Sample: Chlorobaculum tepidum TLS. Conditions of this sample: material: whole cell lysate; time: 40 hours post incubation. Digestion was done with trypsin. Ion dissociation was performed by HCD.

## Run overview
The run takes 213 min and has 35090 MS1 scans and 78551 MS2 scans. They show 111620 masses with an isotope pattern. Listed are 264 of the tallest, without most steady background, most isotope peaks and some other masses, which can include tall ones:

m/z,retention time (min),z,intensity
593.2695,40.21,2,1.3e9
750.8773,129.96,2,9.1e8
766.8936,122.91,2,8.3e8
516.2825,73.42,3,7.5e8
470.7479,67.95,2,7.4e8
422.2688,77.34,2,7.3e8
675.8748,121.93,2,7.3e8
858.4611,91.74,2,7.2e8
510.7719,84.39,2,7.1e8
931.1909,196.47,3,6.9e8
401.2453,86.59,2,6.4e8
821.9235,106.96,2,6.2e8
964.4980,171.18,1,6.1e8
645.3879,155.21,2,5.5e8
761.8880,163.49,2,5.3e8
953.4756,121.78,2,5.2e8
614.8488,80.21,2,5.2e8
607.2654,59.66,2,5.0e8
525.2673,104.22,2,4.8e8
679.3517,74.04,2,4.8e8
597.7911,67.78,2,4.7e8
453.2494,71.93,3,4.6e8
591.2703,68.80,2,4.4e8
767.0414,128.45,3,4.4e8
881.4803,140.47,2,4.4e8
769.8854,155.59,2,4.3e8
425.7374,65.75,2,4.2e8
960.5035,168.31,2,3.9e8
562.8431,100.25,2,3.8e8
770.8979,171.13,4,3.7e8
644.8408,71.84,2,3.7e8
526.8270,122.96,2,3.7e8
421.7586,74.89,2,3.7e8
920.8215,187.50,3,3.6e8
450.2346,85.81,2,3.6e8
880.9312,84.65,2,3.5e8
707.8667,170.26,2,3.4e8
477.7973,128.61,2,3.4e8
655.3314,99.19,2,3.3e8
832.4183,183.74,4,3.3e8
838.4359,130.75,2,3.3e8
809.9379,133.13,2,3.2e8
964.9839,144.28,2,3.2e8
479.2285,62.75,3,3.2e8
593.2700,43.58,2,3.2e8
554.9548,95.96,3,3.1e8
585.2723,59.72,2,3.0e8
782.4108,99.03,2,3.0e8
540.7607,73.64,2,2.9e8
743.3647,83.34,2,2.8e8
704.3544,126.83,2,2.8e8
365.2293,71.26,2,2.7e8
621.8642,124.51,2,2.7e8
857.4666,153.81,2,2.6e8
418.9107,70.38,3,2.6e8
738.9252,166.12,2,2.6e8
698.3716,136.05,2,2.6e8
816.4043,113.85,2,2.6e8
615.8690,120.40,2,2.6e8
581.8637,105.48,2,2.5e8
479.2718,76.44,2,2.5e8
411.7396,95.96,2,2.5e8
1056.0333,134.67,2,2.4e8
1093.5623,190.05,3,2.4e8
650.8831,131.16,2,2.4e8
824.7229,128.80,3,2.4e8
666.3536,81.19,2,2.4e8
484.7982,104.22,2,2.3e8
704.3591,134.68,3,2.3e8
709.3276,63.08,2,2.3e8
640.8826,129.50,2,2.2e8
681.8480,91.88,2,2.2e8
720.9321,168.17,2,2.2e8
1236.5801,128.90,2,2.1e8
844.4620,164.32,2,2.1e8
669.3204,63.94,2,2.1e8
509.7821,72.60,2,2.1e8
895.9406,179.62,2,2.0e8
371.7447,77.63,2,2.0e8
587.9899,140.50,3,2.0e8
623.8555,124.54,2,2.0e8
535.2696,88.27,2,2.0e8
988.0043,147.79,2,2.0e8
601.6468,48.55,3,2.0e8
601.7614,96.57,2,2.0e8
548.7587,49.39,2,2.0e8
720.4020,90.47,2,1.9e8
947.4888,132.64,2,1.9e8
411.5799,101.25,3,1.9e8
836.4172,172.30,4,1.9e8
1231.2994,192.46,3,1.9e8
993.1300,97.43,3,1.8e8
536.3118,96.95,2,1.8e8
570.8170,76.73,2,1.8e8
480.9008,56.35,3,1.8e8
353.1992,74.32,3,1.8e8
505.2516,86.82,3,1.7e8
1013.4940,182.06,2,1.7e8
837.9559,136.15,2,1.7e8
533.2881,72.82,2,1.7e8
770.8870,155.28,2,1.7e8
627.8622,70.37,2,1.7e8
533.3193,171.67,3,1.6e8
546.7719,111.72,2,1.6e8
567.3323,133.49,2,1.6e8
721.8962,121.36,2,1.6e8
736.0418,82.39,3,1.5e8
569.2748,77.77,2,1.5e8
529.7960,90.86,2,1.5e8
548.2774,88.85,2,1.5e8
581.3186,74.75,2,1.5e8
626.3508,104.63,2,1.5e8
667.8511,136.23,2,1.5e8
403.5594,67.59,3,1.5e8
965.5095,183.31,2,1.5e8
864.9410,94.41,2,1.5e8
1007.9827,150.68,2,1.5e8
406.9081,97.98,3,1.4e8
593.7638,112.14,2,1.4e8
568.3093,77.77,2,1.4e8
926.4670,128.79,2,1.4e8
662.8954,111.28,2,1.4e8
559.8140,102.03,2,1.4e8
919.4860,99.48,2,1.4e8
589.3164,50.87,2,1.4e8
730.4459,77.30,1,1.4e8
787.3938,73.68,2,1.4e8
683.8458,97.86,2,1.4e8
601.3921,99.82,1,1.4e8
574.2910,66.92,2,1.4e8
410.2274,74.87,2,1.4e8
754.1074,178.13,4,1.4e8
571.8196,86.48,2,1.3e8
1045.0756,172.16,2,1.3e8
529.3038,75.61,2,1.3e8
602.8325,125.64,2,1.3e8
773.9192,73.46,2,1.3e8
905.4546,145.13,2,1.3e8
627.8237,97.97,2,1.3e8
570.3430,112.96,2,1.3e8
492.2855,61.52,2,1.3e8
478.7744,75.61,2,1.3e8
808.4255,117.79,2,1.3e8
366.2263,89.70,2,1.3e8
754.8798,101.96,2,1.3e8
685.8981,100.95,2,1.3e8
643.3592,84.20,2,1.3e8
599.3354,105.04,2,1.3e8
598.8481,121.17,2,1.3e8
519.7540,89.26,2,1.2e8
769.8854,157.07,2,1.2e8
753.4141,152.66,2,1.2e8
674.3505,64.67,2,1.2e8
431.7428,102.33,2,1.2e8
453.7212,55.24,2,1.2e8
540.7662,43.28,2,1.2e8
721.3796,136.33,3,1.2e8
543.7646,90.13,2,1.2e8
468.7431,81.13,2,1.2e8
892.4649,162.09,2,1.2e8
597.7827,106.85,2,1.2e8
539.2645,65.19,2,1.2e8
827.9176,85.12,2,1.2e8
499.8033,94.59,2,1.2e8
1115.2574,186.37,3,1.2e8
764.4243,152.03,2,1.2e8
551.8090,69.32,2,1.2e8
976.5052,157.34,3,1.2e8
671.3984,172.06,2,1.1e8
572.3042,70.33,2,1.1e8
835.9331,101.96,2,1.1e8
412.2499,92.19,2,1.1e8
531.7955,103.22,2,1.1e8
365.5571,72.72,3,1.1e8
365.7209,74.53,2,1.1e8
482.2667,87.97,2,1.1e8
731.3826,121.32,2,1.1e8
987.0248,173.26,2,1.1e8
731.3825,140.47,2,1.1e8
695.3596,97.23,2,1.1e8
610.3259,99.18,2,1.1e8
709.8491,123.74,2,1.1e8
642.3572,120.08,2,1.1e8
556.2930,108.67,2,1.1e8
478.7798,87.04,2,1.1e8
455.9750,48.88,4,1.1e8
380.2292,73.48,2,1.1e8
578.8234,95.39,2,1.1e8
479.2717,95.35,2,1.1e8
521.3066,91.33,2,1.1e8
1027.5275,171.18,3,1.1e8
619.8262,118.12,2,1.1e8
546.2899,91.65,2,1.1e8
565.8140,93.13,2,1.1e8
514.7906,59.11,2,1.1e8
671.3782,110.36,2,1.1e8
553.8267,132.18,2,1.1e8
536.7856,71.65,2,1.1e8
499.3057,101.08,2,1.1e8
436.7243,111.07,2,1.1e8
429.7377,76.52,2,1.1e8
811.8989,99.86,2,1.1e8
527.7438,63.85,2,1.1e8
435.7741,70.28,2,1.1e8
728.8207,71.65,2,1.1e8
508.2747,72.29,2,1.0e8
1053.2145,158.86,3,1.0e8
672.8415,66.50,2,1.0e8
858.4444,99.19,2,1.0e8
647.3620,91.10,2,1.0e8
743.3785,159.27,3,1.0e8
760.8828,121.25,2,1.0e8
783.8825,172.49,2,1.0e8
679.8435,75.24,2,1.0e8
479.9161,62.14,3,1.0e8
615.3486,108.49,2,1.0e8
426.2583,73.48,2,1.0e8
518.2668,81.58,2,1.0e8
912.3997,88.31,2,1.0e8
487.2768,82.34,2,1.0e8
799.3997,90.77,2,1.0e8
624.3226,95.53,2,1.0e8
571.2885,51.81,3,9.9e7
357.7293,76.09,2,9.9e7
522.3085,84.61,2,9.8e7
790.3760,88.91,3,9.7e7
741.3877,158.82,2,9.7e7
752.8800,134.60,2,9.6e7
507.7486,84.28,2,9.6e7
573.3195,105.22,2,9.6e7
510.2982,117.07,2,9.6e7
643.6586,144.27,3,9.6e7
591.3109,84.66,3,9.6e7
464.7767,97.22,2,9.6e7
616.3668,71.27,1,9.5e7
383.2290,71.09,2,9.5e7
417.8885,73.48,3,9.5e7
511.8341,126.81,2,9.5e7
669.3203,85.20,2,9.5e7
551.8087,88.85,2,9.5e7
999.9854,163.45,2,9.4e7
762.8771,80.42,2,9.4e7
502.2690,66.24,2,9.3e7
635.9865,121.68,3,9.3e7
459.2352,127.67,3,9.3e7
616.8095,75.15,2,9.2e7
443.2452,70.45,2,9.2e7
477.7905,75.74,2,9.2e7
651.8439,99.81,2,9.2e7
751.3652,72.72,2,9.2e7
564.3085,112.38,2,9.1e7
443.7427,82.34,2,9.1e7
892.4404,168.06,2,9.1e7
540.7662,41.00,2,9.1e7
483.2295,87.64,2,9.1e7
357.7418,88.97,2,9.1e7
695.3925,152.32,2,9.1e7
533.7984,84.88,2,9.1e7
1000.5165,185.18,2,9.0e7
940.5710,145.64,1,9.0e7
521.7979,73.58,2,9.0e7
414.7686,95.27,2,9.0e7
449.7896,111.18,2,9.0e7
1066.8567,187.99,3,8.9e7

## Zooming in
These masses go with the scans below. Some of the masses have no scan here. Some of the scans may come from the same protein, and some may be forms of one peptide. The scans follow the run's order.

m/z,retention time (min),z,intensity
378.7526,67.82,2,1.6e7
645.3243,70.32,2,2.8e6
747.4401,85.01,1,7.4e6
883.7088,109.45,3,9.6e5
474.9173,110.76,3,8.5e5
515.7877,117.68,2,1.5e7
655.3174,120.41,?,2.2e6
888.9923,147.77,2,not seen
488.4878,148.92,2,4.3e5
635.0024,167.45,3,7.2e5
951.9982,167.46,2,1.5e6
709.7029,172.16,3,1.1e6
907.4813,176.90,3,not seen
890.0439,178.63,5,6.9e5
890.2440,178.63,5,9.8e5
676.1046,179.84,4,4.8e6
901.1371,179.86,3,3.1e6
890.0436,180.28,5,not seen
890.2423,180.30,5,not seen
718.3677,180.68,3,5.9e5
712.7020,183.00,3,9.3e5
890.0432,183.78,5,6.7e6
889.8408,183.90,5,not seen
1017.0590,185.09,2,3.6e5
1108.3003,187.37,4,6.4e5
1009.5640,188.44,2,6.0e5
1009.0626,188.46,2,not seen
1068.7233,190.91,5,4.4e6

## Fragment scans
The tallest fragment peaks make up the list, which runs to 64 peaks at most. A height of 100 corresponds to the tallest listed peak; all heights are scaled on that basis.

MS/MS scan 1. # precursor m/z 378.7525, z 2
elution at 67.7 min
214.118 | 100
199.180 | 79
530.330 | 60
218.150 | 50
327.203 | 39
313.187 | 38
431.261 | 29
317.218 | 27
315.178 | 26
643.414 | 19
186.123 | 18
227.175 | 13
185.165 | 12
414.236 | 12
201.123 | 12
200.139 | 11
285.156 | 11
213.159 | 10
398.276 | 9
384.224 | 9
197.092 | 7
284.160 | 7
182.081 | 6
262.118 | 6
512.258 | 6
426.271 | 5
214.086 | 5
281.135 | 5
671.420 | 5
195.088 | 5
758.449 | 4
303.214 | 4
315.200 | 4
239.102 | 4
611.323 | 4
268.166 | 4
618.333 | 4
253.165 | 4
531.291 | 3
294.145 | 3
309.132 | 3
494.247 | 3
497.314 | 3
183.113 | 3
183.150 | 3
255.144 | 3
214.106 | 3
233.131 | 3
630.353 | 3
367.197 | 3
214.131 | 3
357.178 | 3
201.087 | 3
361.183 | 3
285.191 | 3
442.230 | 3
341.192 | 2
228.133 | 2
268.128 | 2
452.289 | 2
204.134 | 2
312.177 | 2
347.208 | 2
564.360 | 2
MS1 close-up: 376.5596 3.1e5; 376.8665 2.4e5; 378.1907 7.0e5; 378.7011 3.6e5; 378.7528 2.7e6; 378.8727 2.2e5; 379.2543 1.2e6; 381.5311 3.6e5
Peak labels: y2 = 218.150 | y3 = 317.218 | y4 = 431.261 | y5 = 530.330 | y6 = 643.414 | b2 = 227.175 | y2-18 = 200.139 | y2-17 = 201.123 | y4-17 = 414.236 | a2 = 199.180 | internal IV-28 = 185.165 | internal VN-28 = 186.123 | internal IV = 213.159 | internal VN = 214.118 | internal NVA = 285.156 | internal VNV = 313.187 | internal IVN = 327.203 | internal VNVA = 384.224 | internal IVNV = 426.271
Sequence: IIVNVAK (firm)
Source protein: Glycerol-3-phosphate dehydrogenase [NAD(P)+] (gpsA, Q8KG76)
Likely also present: GGFM[Oxidation]IVGGGHGK [z=3] - y2 = 204.134 | b3 = 262.118 | y3 = 341.192 | y6 = 512.258 | y7 = 611.323

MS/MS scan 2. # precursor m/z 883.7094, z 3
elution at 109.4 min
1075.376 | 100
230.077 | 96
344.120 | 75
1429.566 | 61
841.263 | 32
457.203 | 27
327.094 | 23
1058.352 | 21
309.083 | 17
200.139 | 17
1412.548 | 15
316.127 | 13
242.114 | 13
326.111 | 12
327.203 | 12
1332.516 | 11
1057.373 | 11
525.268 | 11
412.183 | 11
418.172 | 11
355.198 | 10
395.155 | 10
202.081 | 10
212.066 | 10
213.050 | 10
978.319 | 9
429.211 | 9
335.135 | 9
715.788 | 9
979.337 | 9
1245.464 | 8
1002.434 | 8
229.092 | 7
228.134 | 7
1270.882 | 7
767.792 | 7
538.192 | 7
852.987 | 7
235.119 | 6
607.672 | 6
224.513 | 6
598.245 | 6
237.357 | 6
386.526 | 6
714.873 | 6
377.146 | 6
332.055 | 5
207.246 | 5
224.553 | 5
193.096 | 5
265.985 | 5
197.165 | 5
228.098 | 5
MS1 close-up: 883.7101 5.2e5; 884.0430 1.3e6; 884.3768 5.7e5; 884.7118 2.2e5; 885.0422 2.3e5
Peak labels: no ion series assigned
Sequence: unassigned

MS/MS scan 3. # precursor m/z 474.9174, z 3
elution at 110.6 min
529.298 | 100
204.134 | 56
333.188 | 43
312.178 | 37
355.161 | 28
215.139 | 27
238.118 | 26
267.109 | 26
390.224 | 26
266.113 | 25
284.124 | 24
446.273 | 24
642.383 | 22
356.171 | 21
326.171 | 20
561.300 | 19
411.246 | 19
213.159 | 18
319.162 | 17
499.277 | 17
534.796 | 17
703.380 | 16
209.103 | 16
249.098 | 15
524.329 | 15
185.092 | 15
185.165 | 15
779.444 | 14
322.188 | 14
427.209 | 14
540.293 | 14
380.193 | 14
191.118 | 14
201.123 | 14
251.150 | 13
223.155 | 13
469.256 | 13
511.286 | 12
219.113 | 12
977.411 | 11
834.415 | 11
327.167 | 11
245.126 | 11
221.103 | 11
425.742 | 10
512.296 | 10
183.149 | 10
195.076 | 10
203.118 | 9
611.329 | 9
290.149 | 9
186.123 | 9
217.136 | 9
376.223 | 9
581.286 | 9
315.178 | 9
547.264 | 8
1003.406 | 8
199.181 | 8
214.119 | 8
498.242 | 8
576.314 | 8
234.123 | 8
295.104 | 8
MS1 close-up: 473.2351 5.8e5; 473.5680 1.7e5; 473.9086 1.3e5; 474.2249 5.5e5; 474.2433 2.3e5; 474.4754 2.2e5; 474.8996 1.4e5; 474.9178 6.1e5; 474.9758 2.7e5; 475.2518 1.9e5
Peak labels: y2 = 204.134 | y3 = 319.162 | y5 = 529.298 | y6 = 642.383 | y7 = 779.444 | y7^2+ = 390.224 | y8^2+ = 425.742 | y9^2+ = 499.277 | y10^2+ = 534.796 | b3 = 284.124 | b4 = 355.161 | y2-18 = 186.123 | y5-18 = 511.286 | b2-18 = 195.076 | b3-18 = 266.113 | a2 = 185.092 | a4 = 327.167 | internal AAA = 214.119 | internal AAF = 290.149 | internal AHL = 322.188 | internal PLD = 326.171 | internal FAH = 356.171 | internal AFAH = 427.209 | internal FAHL = 469.256
Sequence: [Glu->pyro-Glu]-ETAAAFAHLPLDGK (fair)
Source protein: Glycerol-3-phosphate dehydrogenase [NAD(P)+] (gpsA, Q8KG76), if the peptide is right

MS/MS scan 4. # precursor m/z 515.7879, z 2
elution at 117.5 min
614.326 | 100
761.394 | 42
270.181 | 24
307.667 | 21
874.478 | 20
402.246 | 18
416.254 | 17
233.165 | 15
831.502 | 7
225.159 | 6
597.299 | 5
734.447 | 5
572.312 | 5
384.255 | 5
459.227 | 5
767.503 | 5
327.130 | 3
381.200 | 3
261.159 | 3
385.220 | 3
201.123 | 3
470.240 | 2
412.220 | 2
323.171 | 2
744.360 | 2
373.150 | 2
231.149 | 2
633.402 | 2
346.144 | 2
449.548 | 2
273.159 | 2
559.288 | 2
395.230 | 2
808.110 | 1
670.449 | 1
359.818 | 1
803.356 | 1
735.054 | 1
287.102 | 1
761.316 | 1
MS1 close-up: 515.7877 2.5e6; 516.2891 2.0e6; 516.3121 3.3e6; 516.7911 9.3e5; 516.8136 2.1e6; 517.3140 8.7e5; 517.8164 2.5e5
Peak labels: y3 = 402.246 | y5 = 614.326 | y5^2+ = 307.667 | y6 = 761.394 | y6^2+ = 381.200 | y7 = 874.478 | b3 = 270.181 | y3-17 = 385.220 | y5-17 = 597.299 | y6-17 = 744.360 | internal LF-28 = 233.165 | internal LF = 261.159 | internal PDN = 327.130
Sequence: GVLFPDNLR (firm)
Source protein: Glycerol-3-phosphate dehydrogenase [NAD(P)+] (gpsA, Q8KG76)

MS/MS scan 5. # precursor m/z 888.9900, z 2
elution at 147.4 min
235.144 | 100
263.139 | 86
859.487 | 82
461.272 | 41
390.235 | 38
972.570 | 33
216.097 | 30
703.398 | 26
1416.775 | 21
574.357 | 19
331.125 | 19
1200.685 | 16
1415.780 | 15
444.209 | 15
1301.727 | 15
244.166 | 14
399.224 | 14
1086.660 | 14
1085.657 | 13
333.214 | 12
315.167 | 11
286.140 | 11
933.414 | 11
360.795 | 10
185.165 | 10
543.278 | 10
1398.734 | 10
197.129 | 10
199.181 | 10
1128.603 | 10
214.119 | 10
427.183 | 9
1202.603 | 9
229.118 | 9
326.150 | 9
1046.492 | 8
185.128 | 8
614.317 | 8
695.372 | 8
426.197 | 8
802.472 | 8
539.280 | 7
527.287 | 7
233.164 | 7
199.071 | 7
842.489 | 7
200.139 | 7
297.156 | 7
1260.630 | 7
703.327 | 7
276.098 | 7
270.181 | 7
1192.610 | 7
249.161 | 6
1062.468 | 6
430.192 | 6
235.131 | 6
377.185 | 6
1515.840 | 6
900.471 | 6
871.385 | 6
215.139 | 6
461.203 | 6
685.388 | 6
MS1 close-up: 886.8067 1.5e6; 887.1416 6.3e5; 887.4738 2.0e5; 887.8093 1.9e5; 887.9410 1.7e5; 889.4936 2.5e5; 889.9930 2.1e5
Peak labels: y3 = 333.214 | y4 = 390.235 | y5 = 461.272 | y6 = 574.357 | y7 = 703.398 | y8 = 802.472 | y9 = 859.487 | y10 = 972.570 | y11 = 1085.657 | y12 = 1200.685 | y13 = 1301.727 | y14 = 1415.780 | b2 = 263.139 | y7-18 = 685.388 | y14-17 = 1398.734 | a2 = 235.144 | internal IA = 185.128 | internal VN = 214.119 | internal NT = 216.097 | internal DL = 229.118 | internal IGV = 270.181 | internal GVE = 286.140 | internal VNT-18 = 297.156 | internal VNT = 315.167 | internal NTD = 331.125 | internal YVN = 377.185 | internal DLIG = 399.224 | internal VNTD = 430.192 | internal NTDL = 444.209 | y11 isotope = 1086.660 | y14 isotope = 1416.775
Sequence: VYVNTDLIGVEIAGSVK (firm)
Source protein: Glycerol-3-phosphate dehydrogenase [NAD(P)+] (gpsA, Q8KG76)

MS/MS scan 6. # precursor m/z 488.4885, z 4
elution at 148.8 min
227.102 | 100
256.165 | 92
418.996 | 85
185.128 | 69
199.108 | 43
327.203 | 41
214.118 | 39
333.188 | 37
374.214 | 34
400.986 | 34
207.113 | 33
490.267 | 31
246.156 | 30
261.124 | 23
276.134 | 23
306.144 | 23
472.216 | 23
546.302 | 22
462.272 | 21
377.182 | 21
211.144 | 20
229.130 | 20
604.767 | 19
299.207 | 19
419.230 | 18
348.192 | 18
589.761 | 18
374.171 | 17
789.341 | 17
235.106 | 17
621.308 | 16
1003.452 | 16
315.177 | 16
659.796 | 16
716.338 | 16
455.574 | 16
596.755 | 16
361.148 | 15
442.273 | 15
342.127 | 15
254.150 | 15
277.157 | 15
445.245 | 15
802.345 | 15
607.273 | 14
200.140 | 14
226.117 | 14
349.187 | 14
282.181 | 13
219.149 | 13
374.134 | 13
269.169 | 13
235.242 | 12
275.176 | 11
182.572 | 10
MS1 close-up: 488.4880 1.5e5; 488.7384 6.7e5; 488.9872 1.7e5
Peak labels: no ion series assigned
Sequence: none found

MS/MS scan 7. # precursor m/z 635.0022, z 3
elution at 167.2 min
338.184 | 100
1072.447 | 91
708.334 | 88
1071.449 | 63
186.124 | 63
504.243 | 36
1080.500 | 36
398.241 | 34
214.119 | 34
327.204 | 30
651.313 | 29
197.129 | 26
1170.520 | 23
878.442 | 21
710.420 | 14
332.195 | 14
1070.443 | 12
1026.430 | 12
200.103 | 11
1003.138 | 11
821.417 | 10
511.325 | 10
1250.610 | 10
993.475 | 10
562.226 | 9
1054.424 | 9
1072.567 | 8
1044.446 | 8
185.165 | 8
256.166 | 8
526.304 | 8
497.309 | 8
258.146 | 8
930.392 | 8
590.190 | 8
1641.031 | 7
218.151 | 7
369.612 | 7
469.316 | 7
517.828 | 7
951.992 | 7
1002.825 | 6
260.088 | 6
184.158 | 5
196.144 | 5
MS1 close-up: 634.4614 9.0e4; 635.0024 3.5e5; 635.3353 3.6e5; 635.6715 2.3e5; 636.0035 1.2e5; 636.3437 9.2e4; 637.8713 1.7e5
Peak labels: y2 = 218.151 | y3 = 332.195 | y5 = 504.243 | y6 = 651.313 | y7 = 708.334 | y8 = 821.417 | y9 = 878.442 | y10 = 993.475 | y11 = 1080.500 | y13 = 1250.610 | b2 = 214.119 | b3 = 327.204 | b4 = 398.241 | b5 = 511.325 | b8 = 710.420 | a2 = 186.124 | internal AAG = 200.103 | internal AIA = 256.166 | internal GIS = 258.146 | internal SDG = 260.088
Sequence: NVIAIAAGISDGLGFGDNAK (firm)
Source protein: Glycerol-3-phosphate dehydrogenase [NAD(P)+] (gpsA, Q8KG76)

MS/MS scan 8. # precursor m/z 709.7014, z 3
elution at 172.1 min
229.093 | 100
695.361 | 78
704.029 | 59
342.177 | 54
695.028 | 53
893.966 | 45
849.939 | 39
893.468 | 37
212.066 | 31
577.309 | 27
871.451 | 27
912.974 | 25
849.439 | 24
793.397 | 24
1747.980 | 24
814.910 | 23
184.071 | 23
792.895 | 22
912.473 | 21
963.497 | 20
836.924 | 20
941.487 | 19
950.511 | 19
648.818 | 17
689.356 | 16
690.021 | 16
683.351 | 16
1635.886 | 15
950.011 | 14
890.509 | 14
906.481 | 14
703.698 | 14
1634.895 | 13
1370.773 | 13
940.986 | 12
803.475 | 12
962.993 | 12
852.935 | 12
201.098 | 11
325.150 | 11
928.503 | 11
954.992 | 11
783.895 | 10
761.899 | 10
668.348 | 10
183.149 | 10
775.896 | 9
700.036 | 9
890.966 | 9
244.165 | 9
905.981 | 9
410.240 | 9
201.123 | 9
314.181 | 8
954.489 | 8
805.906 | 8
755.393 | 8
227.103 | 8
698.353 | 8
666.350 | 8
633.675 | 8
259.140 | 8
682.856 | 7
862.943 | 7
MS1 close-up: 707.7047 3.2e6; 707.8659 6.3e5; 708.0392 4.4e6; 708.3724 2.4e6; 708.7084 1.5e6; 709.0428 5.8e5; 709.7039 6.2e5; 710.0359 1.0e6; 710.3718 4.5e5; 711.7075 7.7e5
Peak labels: no ion series assigned
Sequence: none found

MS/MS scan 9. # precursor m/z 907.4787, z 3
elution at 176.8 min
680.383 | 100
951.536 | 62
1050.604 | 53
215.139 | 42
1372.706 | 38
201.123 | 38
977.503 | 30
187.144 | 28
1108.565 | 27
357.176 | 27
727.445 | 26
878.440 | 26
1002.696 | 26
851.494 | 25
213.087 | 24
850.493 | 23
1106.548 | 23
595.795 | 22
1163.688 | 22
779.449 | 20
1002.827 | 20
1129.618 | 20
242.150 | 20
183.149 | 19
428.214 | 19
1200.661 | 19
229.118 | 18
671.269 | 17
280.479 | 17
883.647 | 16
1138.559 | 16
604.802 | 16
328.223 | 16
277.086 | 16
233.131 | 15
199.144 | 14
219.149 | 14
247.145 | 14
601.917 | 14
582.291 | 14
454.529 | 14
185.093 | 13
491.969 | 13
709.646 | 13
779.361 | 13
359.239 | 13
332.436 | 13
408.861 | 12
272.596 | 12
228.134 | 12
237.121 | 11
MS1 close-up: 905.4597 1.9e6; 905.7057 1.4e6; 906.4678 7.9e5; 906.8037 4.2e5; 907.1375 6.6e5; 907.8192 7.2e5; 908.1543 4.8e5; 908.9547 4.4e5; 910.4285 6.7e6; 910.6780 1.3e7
Peak labels: y3 = 359.239 | y6 = 680.383 | y7 = 779.449 | y8 = 850.493 | y9 = 951.536 | y10 = 1050.604 | y11 = 1163.688 | b2 = 199.144 | b8 = 878.440 | b9 = 977.503 | b10 = 1106.548 | internal ENL = 357.176 | y8 isotope = 851.494
Sequence: VVENLHDAVETAEM[Oxidation]IVTAVPSHALR with an M+3 precursor (good)
Source protein: Glycerol-3-phosphate dehydrogenase [NAD(P)+] (gpsA, Q8KG76)

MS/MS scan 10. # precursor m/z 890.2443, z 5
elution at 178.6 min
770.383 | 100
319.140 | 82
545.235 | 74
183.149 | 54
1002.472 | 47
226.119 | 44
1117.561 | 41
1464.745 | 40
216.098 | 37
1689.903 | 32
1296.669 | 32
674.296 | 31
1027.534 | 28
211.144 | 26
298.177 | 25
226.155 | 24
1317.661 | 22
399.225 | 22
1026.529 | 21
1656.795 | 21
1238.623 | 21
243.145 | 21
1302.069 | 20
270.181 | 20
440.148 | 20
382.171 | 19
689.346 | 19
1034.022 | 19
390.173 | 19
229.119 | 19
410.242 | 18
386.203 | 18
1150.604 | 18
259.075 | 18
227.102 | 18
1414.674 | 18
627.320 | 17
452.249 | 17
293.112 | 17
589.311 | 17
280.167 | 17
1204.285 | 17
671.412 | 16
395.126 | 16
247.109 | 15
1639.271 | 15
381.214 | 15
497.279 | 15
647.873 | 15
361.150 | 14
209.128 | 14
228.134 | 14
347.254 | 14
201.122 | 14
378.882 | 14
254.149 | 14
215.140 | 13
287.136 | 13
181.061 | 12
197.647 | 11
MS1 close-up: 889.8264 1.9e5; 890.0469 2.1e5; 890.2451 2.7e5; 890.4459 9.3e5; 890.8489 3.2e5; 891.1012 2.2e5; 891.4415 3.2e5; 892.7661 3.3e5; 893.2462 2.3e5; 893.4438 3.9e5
Peak labels: y2 = 319.140 | y4 = 545.235 | y6 = 770.383 | y11 = 1414.674 | y13 = 1656.795 | y17^3+ = 689.346 | y19^2+ = 1117.561 | y21^2+ = 1238.623 | b3 = 270.181 | b4 = 399.225 | b6 = 627.320 | b10 = 1026.529 | b4-18 = 381.214 | internal PIS-18 = 280.167 | internal SQA = 287.136 | internal PIS = 298.177 | internal SQAV = 386.203 | internal PQAI = 410.242 | internal YEM[Oxidation] = 440.148 | internal PKPE = 452.249 | internal RDPK = 497.279 | internal PKPEH = 589.311 | b10 isotope = 1027.534
Sequence: LGVEMPISQAVYEM[Oxidation]LYENKPAPQAILELMERDPKPEHY with an M+2 precursor (good)
Source protein: Glycerol-3-phosphate dehydrogenase [NAD(P)+] (gpsA, Q8KG76)

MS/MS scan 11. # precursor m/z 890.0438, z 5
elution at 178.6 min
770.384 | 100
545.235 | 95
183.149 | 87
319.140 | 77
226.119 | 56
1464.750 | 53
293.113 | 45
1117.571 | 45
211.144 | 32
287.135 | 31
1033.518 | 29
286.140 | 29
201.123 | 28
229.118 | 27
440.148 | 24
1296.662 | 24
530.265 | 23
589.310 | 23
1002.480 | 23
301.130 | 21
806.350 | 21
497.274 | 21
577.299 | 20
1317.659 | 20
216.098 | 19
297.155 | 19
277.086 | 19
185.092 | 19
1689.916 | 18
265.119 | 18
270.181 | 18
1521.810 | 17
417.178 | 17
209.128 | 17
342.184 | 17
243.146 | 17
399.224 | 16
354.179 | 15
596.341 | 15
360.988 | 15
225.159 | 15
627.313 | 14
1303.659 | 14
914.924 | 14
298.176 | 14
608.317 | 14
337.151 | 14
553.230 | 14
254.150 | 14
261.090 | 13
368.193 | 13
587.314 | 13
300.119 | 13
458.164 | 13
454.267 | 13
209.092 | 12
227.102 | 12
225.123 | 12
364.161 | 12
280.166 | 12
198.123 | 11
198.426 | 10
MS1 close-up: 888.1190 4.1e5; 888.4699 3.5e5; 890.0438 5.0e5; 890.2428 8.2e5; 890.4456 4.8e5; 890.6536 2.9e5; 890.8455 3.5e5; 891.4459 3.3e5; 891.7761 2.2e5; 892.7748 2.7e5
Peak labels: y2 = 319.140 | y4 = 545.235 | y6 = 770.384 | y17^2+ = 1033.518 | y19^2+ = 1117.571 | b3 = 270.181 | b4 = 399.224 | b5 = 530.265 | b6 = 627.313 | y2-18 = 301.130 | internal PIS-18 = 280.166 | internal GVE = 286.140 | internal SQA = 287.135 | internal APQ = 297.155 | internal PIS = 298.176 | internal MPI = 342.184 | internal PEH = 364.161 | internal APQA = 368.193 | internal GVEM = 417.178 | internal YEM[Oxidation] = 440.148 | internal PISQA = 497.274 | internal YEM[Oxidation]L = 553.230 | internal PKPEH = 589.310 | internal PISQAV = 596.341
Sequence: LGVEMPISQAVYEM[Oxidation]LYENKPAPQAILELMERDPKPEHY with an M+1 precursor (tentative)
Source protein: Glycerol-3-phosphate dehydrogenase [NAD(P)+] (gpsA, Q8KG76), if the peptide is right

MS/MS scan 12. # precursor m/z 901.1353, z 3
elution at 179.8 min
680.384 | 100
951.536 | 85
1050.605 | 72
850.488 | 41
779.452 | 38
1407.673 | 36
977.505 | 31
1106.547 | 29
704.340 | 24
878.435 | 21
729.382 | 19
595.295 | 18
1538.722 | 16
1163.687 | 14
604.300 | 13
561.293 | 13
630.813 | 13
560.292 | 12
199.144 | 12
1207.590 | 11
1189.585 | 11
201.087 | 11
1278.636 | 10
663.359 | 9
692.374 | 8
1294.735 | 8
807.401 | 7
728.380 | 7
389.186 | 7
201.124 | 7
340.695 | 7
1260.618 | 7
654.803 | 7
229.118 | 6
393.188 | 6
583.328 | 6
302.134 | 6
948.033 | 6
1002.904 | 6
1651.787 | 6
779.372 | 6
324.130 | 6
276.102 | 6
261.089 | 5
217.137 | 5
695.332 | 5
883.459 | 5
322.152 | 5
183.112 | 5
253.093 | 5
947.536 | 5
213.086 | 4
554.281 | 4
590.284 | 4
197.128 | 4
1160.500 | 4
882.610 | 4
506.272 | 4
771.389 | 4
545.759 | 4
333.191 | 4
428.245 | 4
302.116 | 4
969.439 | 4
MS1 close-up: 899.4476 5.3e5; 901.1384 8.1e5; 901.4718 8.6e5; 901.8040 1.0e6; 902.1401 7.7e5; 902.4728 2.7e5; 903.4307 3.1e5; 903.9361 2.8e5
Peak labels: y5 = 583.328 | y6 = 680.384 | y6^2+ = 340.695 | y7 = 779.452 | y8 = 850.488 | y9 = 951.536 | y10 = 1050.605 | y11 = 1163.687 | y12 = 1294.735 | b2 = 199.144 | b6 = 692.374 | b7 = 807.401 | b8 = 878.435 | b9 = 977.505 | b10 = 1106.547 | b11 = 1207.590 | b11^2+ = 604.300 | b12 = 1278.636 | b13 = 1407.673 | b13^2+ = 704.340 | b14 = 1538.722 | b15 = 1651.787 | y6-17 = 663.359 | b11-18 = 1189.585 | b11-18^2+ = 595.295 | b12-18 = 1260.618 | b12-18^2+ = 630.813 | b13-18^2+ = 695.332 | internal VT-18 = 183.112 | internal VP = 197.128 | internal AE = 201.087 | internal VT = 201.124 | internal VE = 229.118 | internal HD = 253.093 | internal EM = 261.089 | internal ETA = 302.134 | internal PSH = 322.152 | internal HDA = 324.130 | internal PSHA = 393.188 | internal PSHAL = 506.272
Sequence: VVENLHDAVETAEMIVTAVPSHALR (firm)
Source protein: Glycerol-3-phosphate dehydrogenase [NAD(P)+] (gpsA, Q8KG76)

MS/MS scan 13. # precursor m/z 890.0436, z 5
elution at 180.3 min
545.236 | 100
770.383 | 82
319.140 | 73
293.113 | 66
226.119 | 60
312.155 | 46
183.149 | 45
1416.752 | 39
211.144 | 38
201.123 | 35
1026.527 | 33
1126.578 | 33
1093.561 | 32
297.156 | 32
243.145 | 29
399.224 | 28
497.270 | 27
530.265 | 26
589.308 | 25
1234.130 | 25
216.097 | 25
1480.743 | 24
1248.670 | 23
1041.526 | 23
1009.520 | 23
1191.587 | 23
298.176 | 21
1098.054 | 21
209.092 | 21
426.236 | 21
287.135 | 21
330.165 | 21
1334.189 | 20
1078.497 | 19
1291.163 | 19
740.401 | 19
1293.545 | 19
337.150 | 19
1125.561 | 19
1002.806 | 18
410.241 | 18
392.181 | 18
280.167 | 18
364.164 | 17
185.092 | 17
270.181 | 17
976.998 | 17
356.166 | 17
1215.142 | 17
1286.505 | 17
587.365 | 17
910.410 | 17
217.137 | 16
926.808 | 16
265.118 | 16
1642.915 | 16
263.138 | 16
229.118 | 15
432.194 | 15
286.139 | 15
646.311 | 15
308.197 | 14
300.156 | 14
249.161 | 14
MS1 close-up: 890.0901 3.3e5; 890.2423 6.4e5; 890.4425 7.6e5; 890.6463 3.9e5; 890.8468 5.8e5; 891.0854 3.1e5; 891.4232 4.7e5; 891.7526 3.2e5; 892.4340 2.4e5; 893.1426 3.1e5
Peak labels: y2 = 319.140 | y4 = 545.236 | y6 = 770.383 | y19^2+ = 1125.561 | b3 = 270.181 | b4 = 399.224 | b5 = 530.265 | b7 = 740.401 | b10 = 1026.527 | y19-64^2+ = 1093.561 | internal PIS-18 = 280.167 | internal GVE = 286.139 | internal SQA = 287.135 | internal APQ = 297.156 | internal PIS = 298.176 | internal PEH = 364.164 | internal VYE = 392.181 | internal PQAI = 410.241 | internal PISQ = 426.236 | internal PISQA = 497.270 | internal PKPEH = 589.308
Sequence: LGVEMPISQAVYEMLYENKPAPQAILELM[Oxidation]ERDPKPEHY with an M+1 precursor (fair); or LGVEMPISQAVYEM[Oxidation]LYENKPAPQAILELMERDPKPEHY with an M+1 precursor (speculative)
The site of the modification is ambiguous.
Source protein: Glycerol-3-phosphate dehydrogenase [NAD(P)+] (gpsA, Q8KG76)

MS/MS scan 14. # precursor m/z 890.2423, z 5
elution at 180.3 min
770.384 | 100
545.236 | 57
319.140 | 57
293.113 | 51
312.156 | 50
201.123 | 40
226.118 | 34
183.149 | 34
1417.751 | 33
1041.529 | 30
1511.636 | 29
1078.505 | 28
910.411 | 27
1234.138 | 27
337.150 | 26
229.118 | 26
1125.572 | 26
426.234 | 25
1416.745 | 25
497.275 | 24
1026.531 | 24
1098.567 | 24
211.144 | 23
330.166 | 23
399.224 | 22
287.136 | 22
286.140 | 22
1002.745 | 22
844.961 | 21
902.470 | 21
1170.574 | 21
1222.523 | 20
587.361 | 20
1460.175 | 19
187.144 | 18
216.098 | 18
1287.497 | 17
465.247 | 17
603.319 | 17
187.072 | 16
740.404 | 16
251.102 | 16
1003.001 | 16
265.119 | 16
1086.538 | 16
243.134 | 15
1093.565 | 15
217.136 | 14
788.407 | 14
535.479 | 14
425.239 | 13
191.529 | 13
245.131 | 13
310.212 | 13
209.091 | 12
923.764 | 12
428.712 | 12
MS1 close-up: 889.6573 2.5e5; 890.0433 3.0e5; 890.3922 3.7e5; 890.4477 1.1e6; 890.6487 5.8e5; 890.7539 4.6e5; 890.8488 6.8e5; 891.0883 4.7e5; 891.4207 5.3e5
Peak labels: y2 = 319.140 | y4 = 545.236 | y6 = 770.384 | y19^2+ = 1125.572 | b4 = 399.224 | b7 = 740.404 | b10 = 1026.531 | y19-64^2+ = 1093.565 | internal GVE = 286.140 | internal SQA = 287.136 | internal PISQ = 426.234 | internal PAPQA = 465.247 | internal PISQA = 497.275
Sequence: LGVEMPISQAVYEMLYENKPAPQAILELM[Oxidation]ERDPKPEHY with an M+2 precursor (tentative); or LGVEMPISQAVYEMLYEN[Deamidated]KPAPQAILELM[Oxidation]ERDPKPEHY with an M+1 precursor (speculative)
Deamidation and a 13C precursor both add about 1 Da.
Source protein: Glycerol-3-phosphate dehydrogenase [NAD(P)+] (gpsA, Q8KG76), if the peptide is right

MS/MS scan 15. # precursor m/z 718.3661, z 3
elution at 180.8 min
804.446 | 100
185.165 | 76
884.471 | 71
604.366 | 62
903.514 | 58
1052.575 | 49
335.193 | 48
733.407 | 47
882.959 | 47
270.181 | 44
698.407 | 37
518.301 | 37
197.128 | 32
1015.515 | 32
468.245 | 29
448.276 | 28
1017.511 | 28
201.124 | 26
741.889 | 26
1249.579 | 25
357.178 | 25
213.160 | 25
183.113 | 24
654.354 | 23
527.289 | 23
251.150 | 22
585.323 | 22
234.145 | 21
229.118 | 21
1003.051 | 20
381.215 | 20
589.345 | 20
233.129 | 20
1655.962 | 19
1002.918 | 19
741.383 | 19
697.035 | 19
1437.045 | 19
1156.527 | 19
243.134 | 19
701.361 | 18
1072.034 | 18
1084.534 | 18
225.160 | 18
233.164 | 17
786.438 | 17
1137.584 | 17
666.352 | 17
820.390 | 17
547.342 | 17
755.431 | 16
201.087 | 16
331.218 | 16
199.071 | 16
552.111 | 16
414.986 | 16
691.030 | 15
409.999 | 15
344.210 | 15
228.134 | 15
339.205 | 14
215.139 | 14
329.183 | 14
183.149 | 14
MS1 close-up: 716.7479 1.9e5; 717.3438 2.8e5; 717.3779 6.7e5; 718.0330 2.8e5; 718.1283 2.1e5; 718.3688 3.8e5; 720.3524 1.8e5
Peak labels: y2 = 234.145 | y3 = 335.193 | y4 = 448.276 | y5 = 547.342 | y6 = 604.366 | y7 = 733.407 | y8 = 804.446 | y9 = 903.514 | y11 = 1137.584 | b5 = 585.323 | b6 = 698.407 | b7 = 755.431 | b8 = 884.471 | b9 = 1015.515 | b11 = 1249.579 | y8-18 = 786.438 | b2-17 = 225.160 | b3-18 = 339.205 | b4-18 = 468.245 | b10-18 = 1084.534 | internal VI-28 = 185.165 | internal LT-18 = 197.128 | internal AE = 201.087 | internal LD-28 = 201.124 | internal VI = 213.160 | internal LT = 215.139 | internal LD = 229.118 | internal VIG = 270.181 | internal VAEG = 357.178
Sequence: KLDEVIGEMSM[Oxidation]VAEGVLTSK with an M+1 precursor (firm)
Source protein: Glycerol-3-phosphate dehydrogenase [NAD(P)+] (gpsA, Q8KG76)

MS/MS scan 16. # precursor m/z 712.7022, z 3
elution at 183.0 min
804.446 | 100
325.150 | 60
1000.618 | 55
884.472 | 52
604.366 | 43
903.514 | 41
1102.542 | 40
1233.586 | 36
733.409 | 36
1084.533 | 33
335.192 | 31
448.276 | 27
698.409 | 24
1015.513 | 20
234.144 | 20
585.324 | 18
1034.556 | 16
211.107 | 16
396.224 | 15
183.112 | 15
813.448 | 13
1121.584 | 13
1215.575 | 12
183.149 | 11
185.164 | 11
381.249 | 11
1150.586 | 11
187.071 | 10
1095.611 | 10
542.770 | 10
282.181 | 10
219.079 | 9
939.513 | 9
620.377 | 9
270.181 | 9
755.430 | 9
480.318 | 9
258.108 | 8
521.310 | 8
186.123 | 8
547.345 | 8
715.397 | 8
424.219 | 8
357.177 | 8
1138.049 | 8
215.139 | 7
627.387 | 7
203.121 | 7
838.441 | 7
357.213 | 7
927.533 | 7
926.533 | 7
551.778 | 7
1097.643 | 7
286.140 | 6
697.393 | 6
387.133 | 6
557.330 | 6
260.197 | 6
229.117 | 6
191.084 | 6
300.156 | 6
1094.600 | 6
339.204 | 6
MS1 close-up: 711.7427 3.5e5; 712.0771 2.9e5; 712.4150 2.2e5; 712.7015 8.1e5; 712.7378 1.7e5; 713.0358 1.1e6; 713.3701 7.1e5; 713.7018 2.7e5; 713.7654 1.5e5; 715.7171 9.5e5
Peak labels: y2 = 234.144 | y3 = 335.192 | y4 = 448.276 | y5 = 547.345 | y6 = 604.366 | y7 = 733.409 | y8 = 804.446 | y9 = 903.514 | y10 = 1034.556 | y11 = 1121.584 | b3 = 357.213 | b5 = 585.324 | b6 = 698.409 | b7 = 755.430 | b8 = 884.472 | b9 = 1015.513 | b10 = 1102.542 | b10^2+ = 551.778 | b11 = 1233.586 | y7-18 = 715.397 | b3-18 = 339.204 | b10-18 = 1084.533 | b10-18^2+ = 542.770 | b11-18 = 1215.575 | a5 = 557.330 | internal GE = 187.071 | internal MS-28 = 191.084 | internal LT = 215.139 | internal MS = 219.079 | internal LD = 229.117 | internal AEG = 258.108 | internal VIG = 270.181 | internal EGV = 286.140 | internal IGE = 300.156 | internal VAEG = 357.177
Sequence: KLDEVIGEMSMVAEGVLTSK (firm)
Source protein: Glycerol-3-phosphate dehydrogenase [NAD(P)+] (gpsA, Q8KG76)

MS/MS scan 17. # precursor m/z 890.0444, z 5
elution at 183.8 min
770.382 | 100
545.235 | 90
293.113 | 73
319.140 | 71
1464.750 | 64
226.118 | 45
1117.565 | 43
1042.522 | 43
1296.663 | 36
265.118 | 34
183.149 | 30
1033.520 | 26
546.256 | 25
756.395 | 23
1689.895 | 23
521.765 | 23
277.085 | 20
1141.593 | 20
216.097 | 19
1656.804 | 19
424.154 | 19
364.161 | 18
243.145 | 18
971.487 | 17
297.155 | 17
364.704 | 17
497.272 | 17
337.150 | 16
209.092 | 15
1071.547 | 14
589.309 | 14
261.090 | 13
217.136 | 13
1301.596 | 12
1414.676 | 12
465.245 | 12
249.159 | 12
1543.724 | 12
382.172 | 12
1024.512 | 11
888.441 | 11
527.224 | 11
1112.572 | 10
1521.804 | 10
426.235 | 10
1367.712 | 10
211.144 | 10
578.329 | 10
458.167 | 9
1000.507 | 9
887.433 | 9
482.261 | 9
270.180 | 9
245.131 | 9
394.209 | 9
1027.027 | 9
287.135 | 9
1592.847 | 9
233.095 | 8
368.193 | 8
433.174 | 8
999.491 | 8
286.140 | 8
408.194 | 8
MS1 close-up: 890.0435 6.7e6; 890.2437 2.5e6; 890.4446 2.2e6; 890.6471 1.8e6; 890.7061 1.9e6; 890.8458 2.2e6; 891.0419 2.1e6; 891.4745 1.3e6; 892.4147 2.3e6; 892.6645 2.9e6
Peak labels: y2 = 319.140 | y4 = 545.235 | y6 = 770.382 | y10 = 1301.596 | y11 = 1414.676 | y12 = 1543.724 | y13 = 1656.804 | y17^2+ = 1033.520 | y19^2+ = 1117.565 | b3 = 270.180 | b5 = 546.256 | b7 = 756.395 | b9 = 971.487 | b10 = 1042.522 | b11 = 1141.593 | y4-18 = 527.224 | b5-64 = 482.261 | b10-18 = 1024.512 | internal PI-28 = 183.149 | internal PI = 211.144 | internal SQ = 216.097 | internal ML-28 = 217.136 | internal PQ = 226.118 | internal EM-28 = 233.095 | internal NK = 243.145 | internal ML = 245.131 | internal EM = 261.090 | internal YE-28 = 265.118 | internal EM[Oxidation] = 277.085 | internal GVE = 286.140 | internal SQA = 287.135 | internal YE = 293.113 | internal APQ = 297.155 | internal PEH = 364.161 | internal APQA = 368.193 | internal PAPQ = 394.209 | internal MLY = 408.194 | internal YEM = 424.154 | internal PISQ = 426.235 | internal GVEM[Oxidation] = 433.174 | internal PAPQA = 465.245 | internal PISQA = 497.272 | internal PAPQAI = 578.329 | internal PKPEH = 589.309
Sequence: LGVEM[Oxidation]PISQAVYEMLYENKPAPQAILELMERDPKPEHY with an M+1 precursor (good)
Source protein: Glycerol-3-phosphate dehydrogenase [NAD(P)+] (gpsA, Q8KG76)

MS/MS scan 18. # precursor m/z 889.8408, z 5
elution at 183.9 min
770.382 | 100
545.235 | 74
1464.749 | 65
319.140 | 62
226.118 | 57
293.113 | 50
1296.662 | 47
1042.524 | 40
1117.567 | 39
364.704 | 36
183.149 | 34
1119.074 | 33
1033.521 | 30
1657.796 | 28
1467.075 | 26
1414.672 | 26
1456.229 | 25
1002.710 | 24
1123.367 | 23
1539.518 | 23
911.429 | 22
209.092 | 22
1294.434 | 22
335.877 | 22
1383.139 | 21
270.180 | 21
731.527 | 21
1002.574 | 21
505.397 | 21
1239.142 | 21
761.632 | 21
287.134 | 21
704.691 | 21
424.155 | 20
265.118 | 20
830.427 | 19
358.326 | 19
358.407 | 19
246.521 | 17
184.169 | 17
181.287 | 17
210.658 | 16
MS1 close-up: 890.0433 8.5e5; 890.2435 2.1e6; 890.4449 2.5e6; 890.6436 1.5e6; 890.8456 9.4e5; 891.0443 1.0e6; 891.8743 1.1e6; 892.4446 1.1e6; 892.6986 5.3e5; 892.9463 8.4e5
Peak labels: y2 = 319.140 | y4 = 545.235 | y6 = 770.382 | y11 = 1414.672 | y17^2+ = 1033.521 | y19^2+ = 1117.567 | b3 = 270.180 | b10 = 1042.524 | internal SQA = 287.134 | internal YEM = 424.155
Sequence: LGVEM[Oxidation]PISQAVYEMLYENKPAPQAILELMERDPKPEHY (tentative)
Source protein: Glycerol-3-phosphate dehydrogenase [NAD(P)+] (gpsA, Q8KG76), if the peptide is right

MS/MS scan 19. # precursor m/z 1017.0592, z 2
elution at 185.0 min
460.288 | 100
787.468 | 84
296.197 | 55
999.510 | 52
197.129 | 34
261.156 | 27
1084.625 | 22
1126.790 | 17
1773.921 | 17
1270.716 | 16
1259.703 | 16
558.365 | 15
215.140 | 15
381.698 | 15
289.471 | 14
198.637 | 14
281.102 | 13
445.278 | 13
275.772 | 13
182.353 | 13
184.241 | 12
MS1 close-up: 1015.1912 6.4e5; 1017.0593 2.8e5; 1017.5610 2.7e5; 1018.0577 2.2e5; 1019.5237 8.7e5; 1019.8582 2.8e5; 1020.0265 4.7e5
Peak labels: y2 = 261.156 | y4 = 445.278 | y5 = 558.365 | b2 = 215.140 | y12-64 = 1270.716 | b2-18 = 197.129 | b3-18 = 296.197
Sequence: ITVLGAGSWGTTLAM[Oxidation]LLANK (tentative)
Source protein: Glycerol-3-phosphate dehydrogenase [NAD(P)+] (gpsA, Q8KG76), if the peptide is right

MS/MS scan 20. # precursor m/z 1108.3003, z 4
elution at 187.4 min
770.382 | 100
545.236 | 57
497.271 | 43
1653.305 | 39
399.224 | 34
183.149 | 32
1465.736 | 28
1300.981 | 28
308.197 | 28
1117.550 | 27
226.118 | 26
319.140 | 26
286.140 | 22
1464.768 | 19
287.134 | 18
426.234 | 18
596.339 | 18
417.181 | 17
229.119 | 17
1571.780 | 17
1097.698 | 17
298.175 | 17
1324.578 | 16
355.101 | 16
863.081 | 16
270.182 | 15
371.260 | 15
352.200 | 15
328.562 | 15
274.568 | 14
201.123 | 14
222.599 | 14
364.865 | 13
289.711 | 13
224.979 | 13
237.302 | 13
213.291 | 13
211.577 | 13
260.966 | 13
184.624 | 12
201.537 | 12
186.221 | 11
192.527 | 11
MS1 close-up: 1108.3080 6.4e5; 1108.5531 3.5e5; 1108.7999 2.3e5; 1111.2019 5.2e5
Peak labels: y2 = 319.140 | y4 = 545.236 | y6 = 770.382 | y26^2+ = 1571.780 | y27^2+ = 1653.305 | y33^3+ = 1300.981 | b3 = 270.182 | b4 = 399.224 | internal GVE = 286.140 | internal SQA = 287.134 | internal PIS = 298.175 | internal GVEM = 417.181 | internal PISQ = 426.234 | internal PISQA = 497.271 | internal PISQAV = 596.339
Sequence: LGVEMPISQAVYEMLYEN[Deamidated]KPAPQAILELMERDPKPEHY (tentative)
Source protein: Glycerol-3-phosphate dehydrogenase [NAD(P)+] (gpsA, Q8KG76), if the peptide is right

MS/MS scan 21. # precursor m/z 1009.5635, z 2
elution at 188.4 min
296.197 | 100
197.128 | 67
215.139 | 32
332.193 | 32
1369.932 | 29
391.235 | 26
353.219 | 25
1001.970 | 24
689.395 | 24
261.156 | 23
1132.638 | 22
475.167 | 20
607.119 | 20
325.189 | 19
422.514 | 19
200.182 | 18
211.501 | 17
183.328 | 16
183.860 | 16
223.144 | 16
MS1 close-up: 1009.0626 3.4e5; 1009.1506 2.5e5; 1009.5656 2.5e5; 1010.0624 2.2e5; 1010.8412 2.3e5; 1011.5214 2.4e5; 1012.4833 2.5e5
Peak labels: y2 = 261.156 | y3 = 332.193 | y6 = 689.395 | y11 = 1132.638 | b2 = 215.139 | b2-18 = 197.128 | b3-18 = 296.197
Sequence: ITVLGAGSWGTTLAMLLANK with an M+1 precursor (good)
Source protein: Glycerol-3-phosphate dehydrogenase [NAD(P)+] (gpsA, Q8KG76)

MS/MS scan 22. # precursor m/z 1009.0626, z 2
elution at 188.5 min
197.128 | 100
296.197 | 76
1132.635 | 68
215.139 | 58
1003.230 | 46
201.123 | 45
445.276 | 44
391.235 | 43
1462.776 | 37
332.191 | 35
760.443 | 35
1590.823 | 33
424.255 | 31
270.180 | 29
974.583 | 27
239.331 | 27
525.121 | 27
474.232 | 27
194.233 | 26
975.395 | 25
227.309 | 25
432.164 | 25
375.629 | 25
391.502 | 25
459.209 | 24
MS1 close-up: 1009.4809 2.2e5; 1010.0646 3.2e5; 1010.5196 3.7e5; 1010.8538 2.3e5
Peak labels: y3 = 332.191 | y4 = 445.276 | y7 = 760.443 | y9 = 974.583 | y11 = 1132.635 | y14 = 1462.776 | y16 = 1590.823 | b2 = 215.139 | b2-18 = 197.128 | b3-18 = 296.197 | internal TV = 201.123 | internal VLG = 270.180
Sequence: ITVLGAGSWGTTLAMLLANK (good)
Source protein: Glycerol-3-phosphate dehydrogenase [NAD(P)+] (gpsA, Q8KG76)

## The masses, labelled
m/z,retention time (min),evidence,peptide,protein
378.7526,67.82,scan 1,IIVNVAK,gpsA
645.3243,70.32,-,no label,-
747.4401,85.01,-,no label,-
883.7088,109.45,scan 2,no label,-
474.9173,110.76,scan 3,[Glu->pyro-Glu]-ETAAAFAHLPLDGK (uncertain),"gpsA, if the peptide is right"
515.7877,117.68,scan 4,GVLFPDNLR,gpsA
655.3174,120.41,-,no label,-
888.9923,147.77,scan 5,VYVNTDLIGVEIAGSVK,gpsA
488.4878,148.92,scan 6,no label,-
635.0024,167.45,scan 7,NVIAIAAGISDGLGFGDNAK,gpsA
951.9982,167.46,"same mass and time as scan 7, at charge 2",NVIAIAAGISDGLGFGDNAK,gpsA
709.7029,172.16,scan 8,no label,-
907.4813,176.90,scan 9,VVENLHDAVETAEM[Oxidation]IVTAVPSHALR with an M+3 precursor,gpsA
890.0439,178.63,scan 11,LGVEMPISQAVYEM[Oxidation]LYENKPAPQAILELMERDPKPEHY with an M+1 precursor (uncertain),"gpsA, if the peptide is right"
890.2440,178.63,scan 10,LGVEMPISQAVYEM[Oxidation]LYENKPAPQAILELMERDPKPEHY with an M+2 precursor,gpsA
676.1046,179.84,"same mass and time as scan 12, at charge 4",VVENLHDAVETAEMIVTAVPSHALR,gpsA
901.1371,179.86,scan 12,VVENLHDAVETAEMIVTAVPSHALR,gpsA
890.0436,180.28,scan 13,LGVEMPISQAVYEMLYENKPAPQAILELM[Oxidation]ERDPKPEHY with an M+1 precursor (site uncertain),gpsA
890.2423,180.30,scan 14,LGVEMPISQAVYEMLYENKPAPQAILELM[Oxidation]ERDPKPEHY with an M+2 precursor (only a guess),"gpsA, if the peptide is right"
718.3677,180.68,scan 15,KLDEVIGEMSM[Oxidation]VAEGVLTSK with an M+1 precursor,gpsA
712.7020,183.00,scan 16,KLDEVIGEMSMVAEGVLTSK,gpsA
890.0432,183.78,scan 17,LGVEM[Oxidation]PISQAVYEMLYENKPAPQAILELMERDPKPEHY with an M+1 precursor,gpsA
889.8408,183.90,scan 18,LGVEM[Oxidation]PISQAVYEMLYENKPAPQAILELMERDPKPEHY (uncertain),"gpsA, if the peptide is right"
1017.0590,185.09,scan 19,ITVLGAGSWGTTLAM[Oxidation]LLANK (uncertain),"gpsA, if the peptide is right"
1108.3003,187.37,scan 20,LGVEMPISQAVYEMLYEN[Deamidated]KPAPQAILELMERDPKPEHY (only a guess),"gpsA, if the peptide is right"
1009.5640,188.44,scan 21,ITVLGAGSWGTTLAMLLANK with an M+1 precursor,gpsA
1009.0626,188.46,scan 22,ITVLGAGSWGTTLAMLLANK,gpsA
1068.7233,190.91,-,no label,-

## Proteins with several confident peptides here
- Scans 1, 4, 5, 7, 9, 10, 12, 13, 15, 16, 17, 21 and 22: 8 peptides of Glycerol-3-phosphate dehydrogenase [NAD(P)+] (gpsA, Q8KG76). These scans cover residues 3-22, 51-84, 99-105, 175-211, 268-287 and 296-333 of its 333 residues. Scans 3, 11, 14, 18, 19 and 20 may belong here too.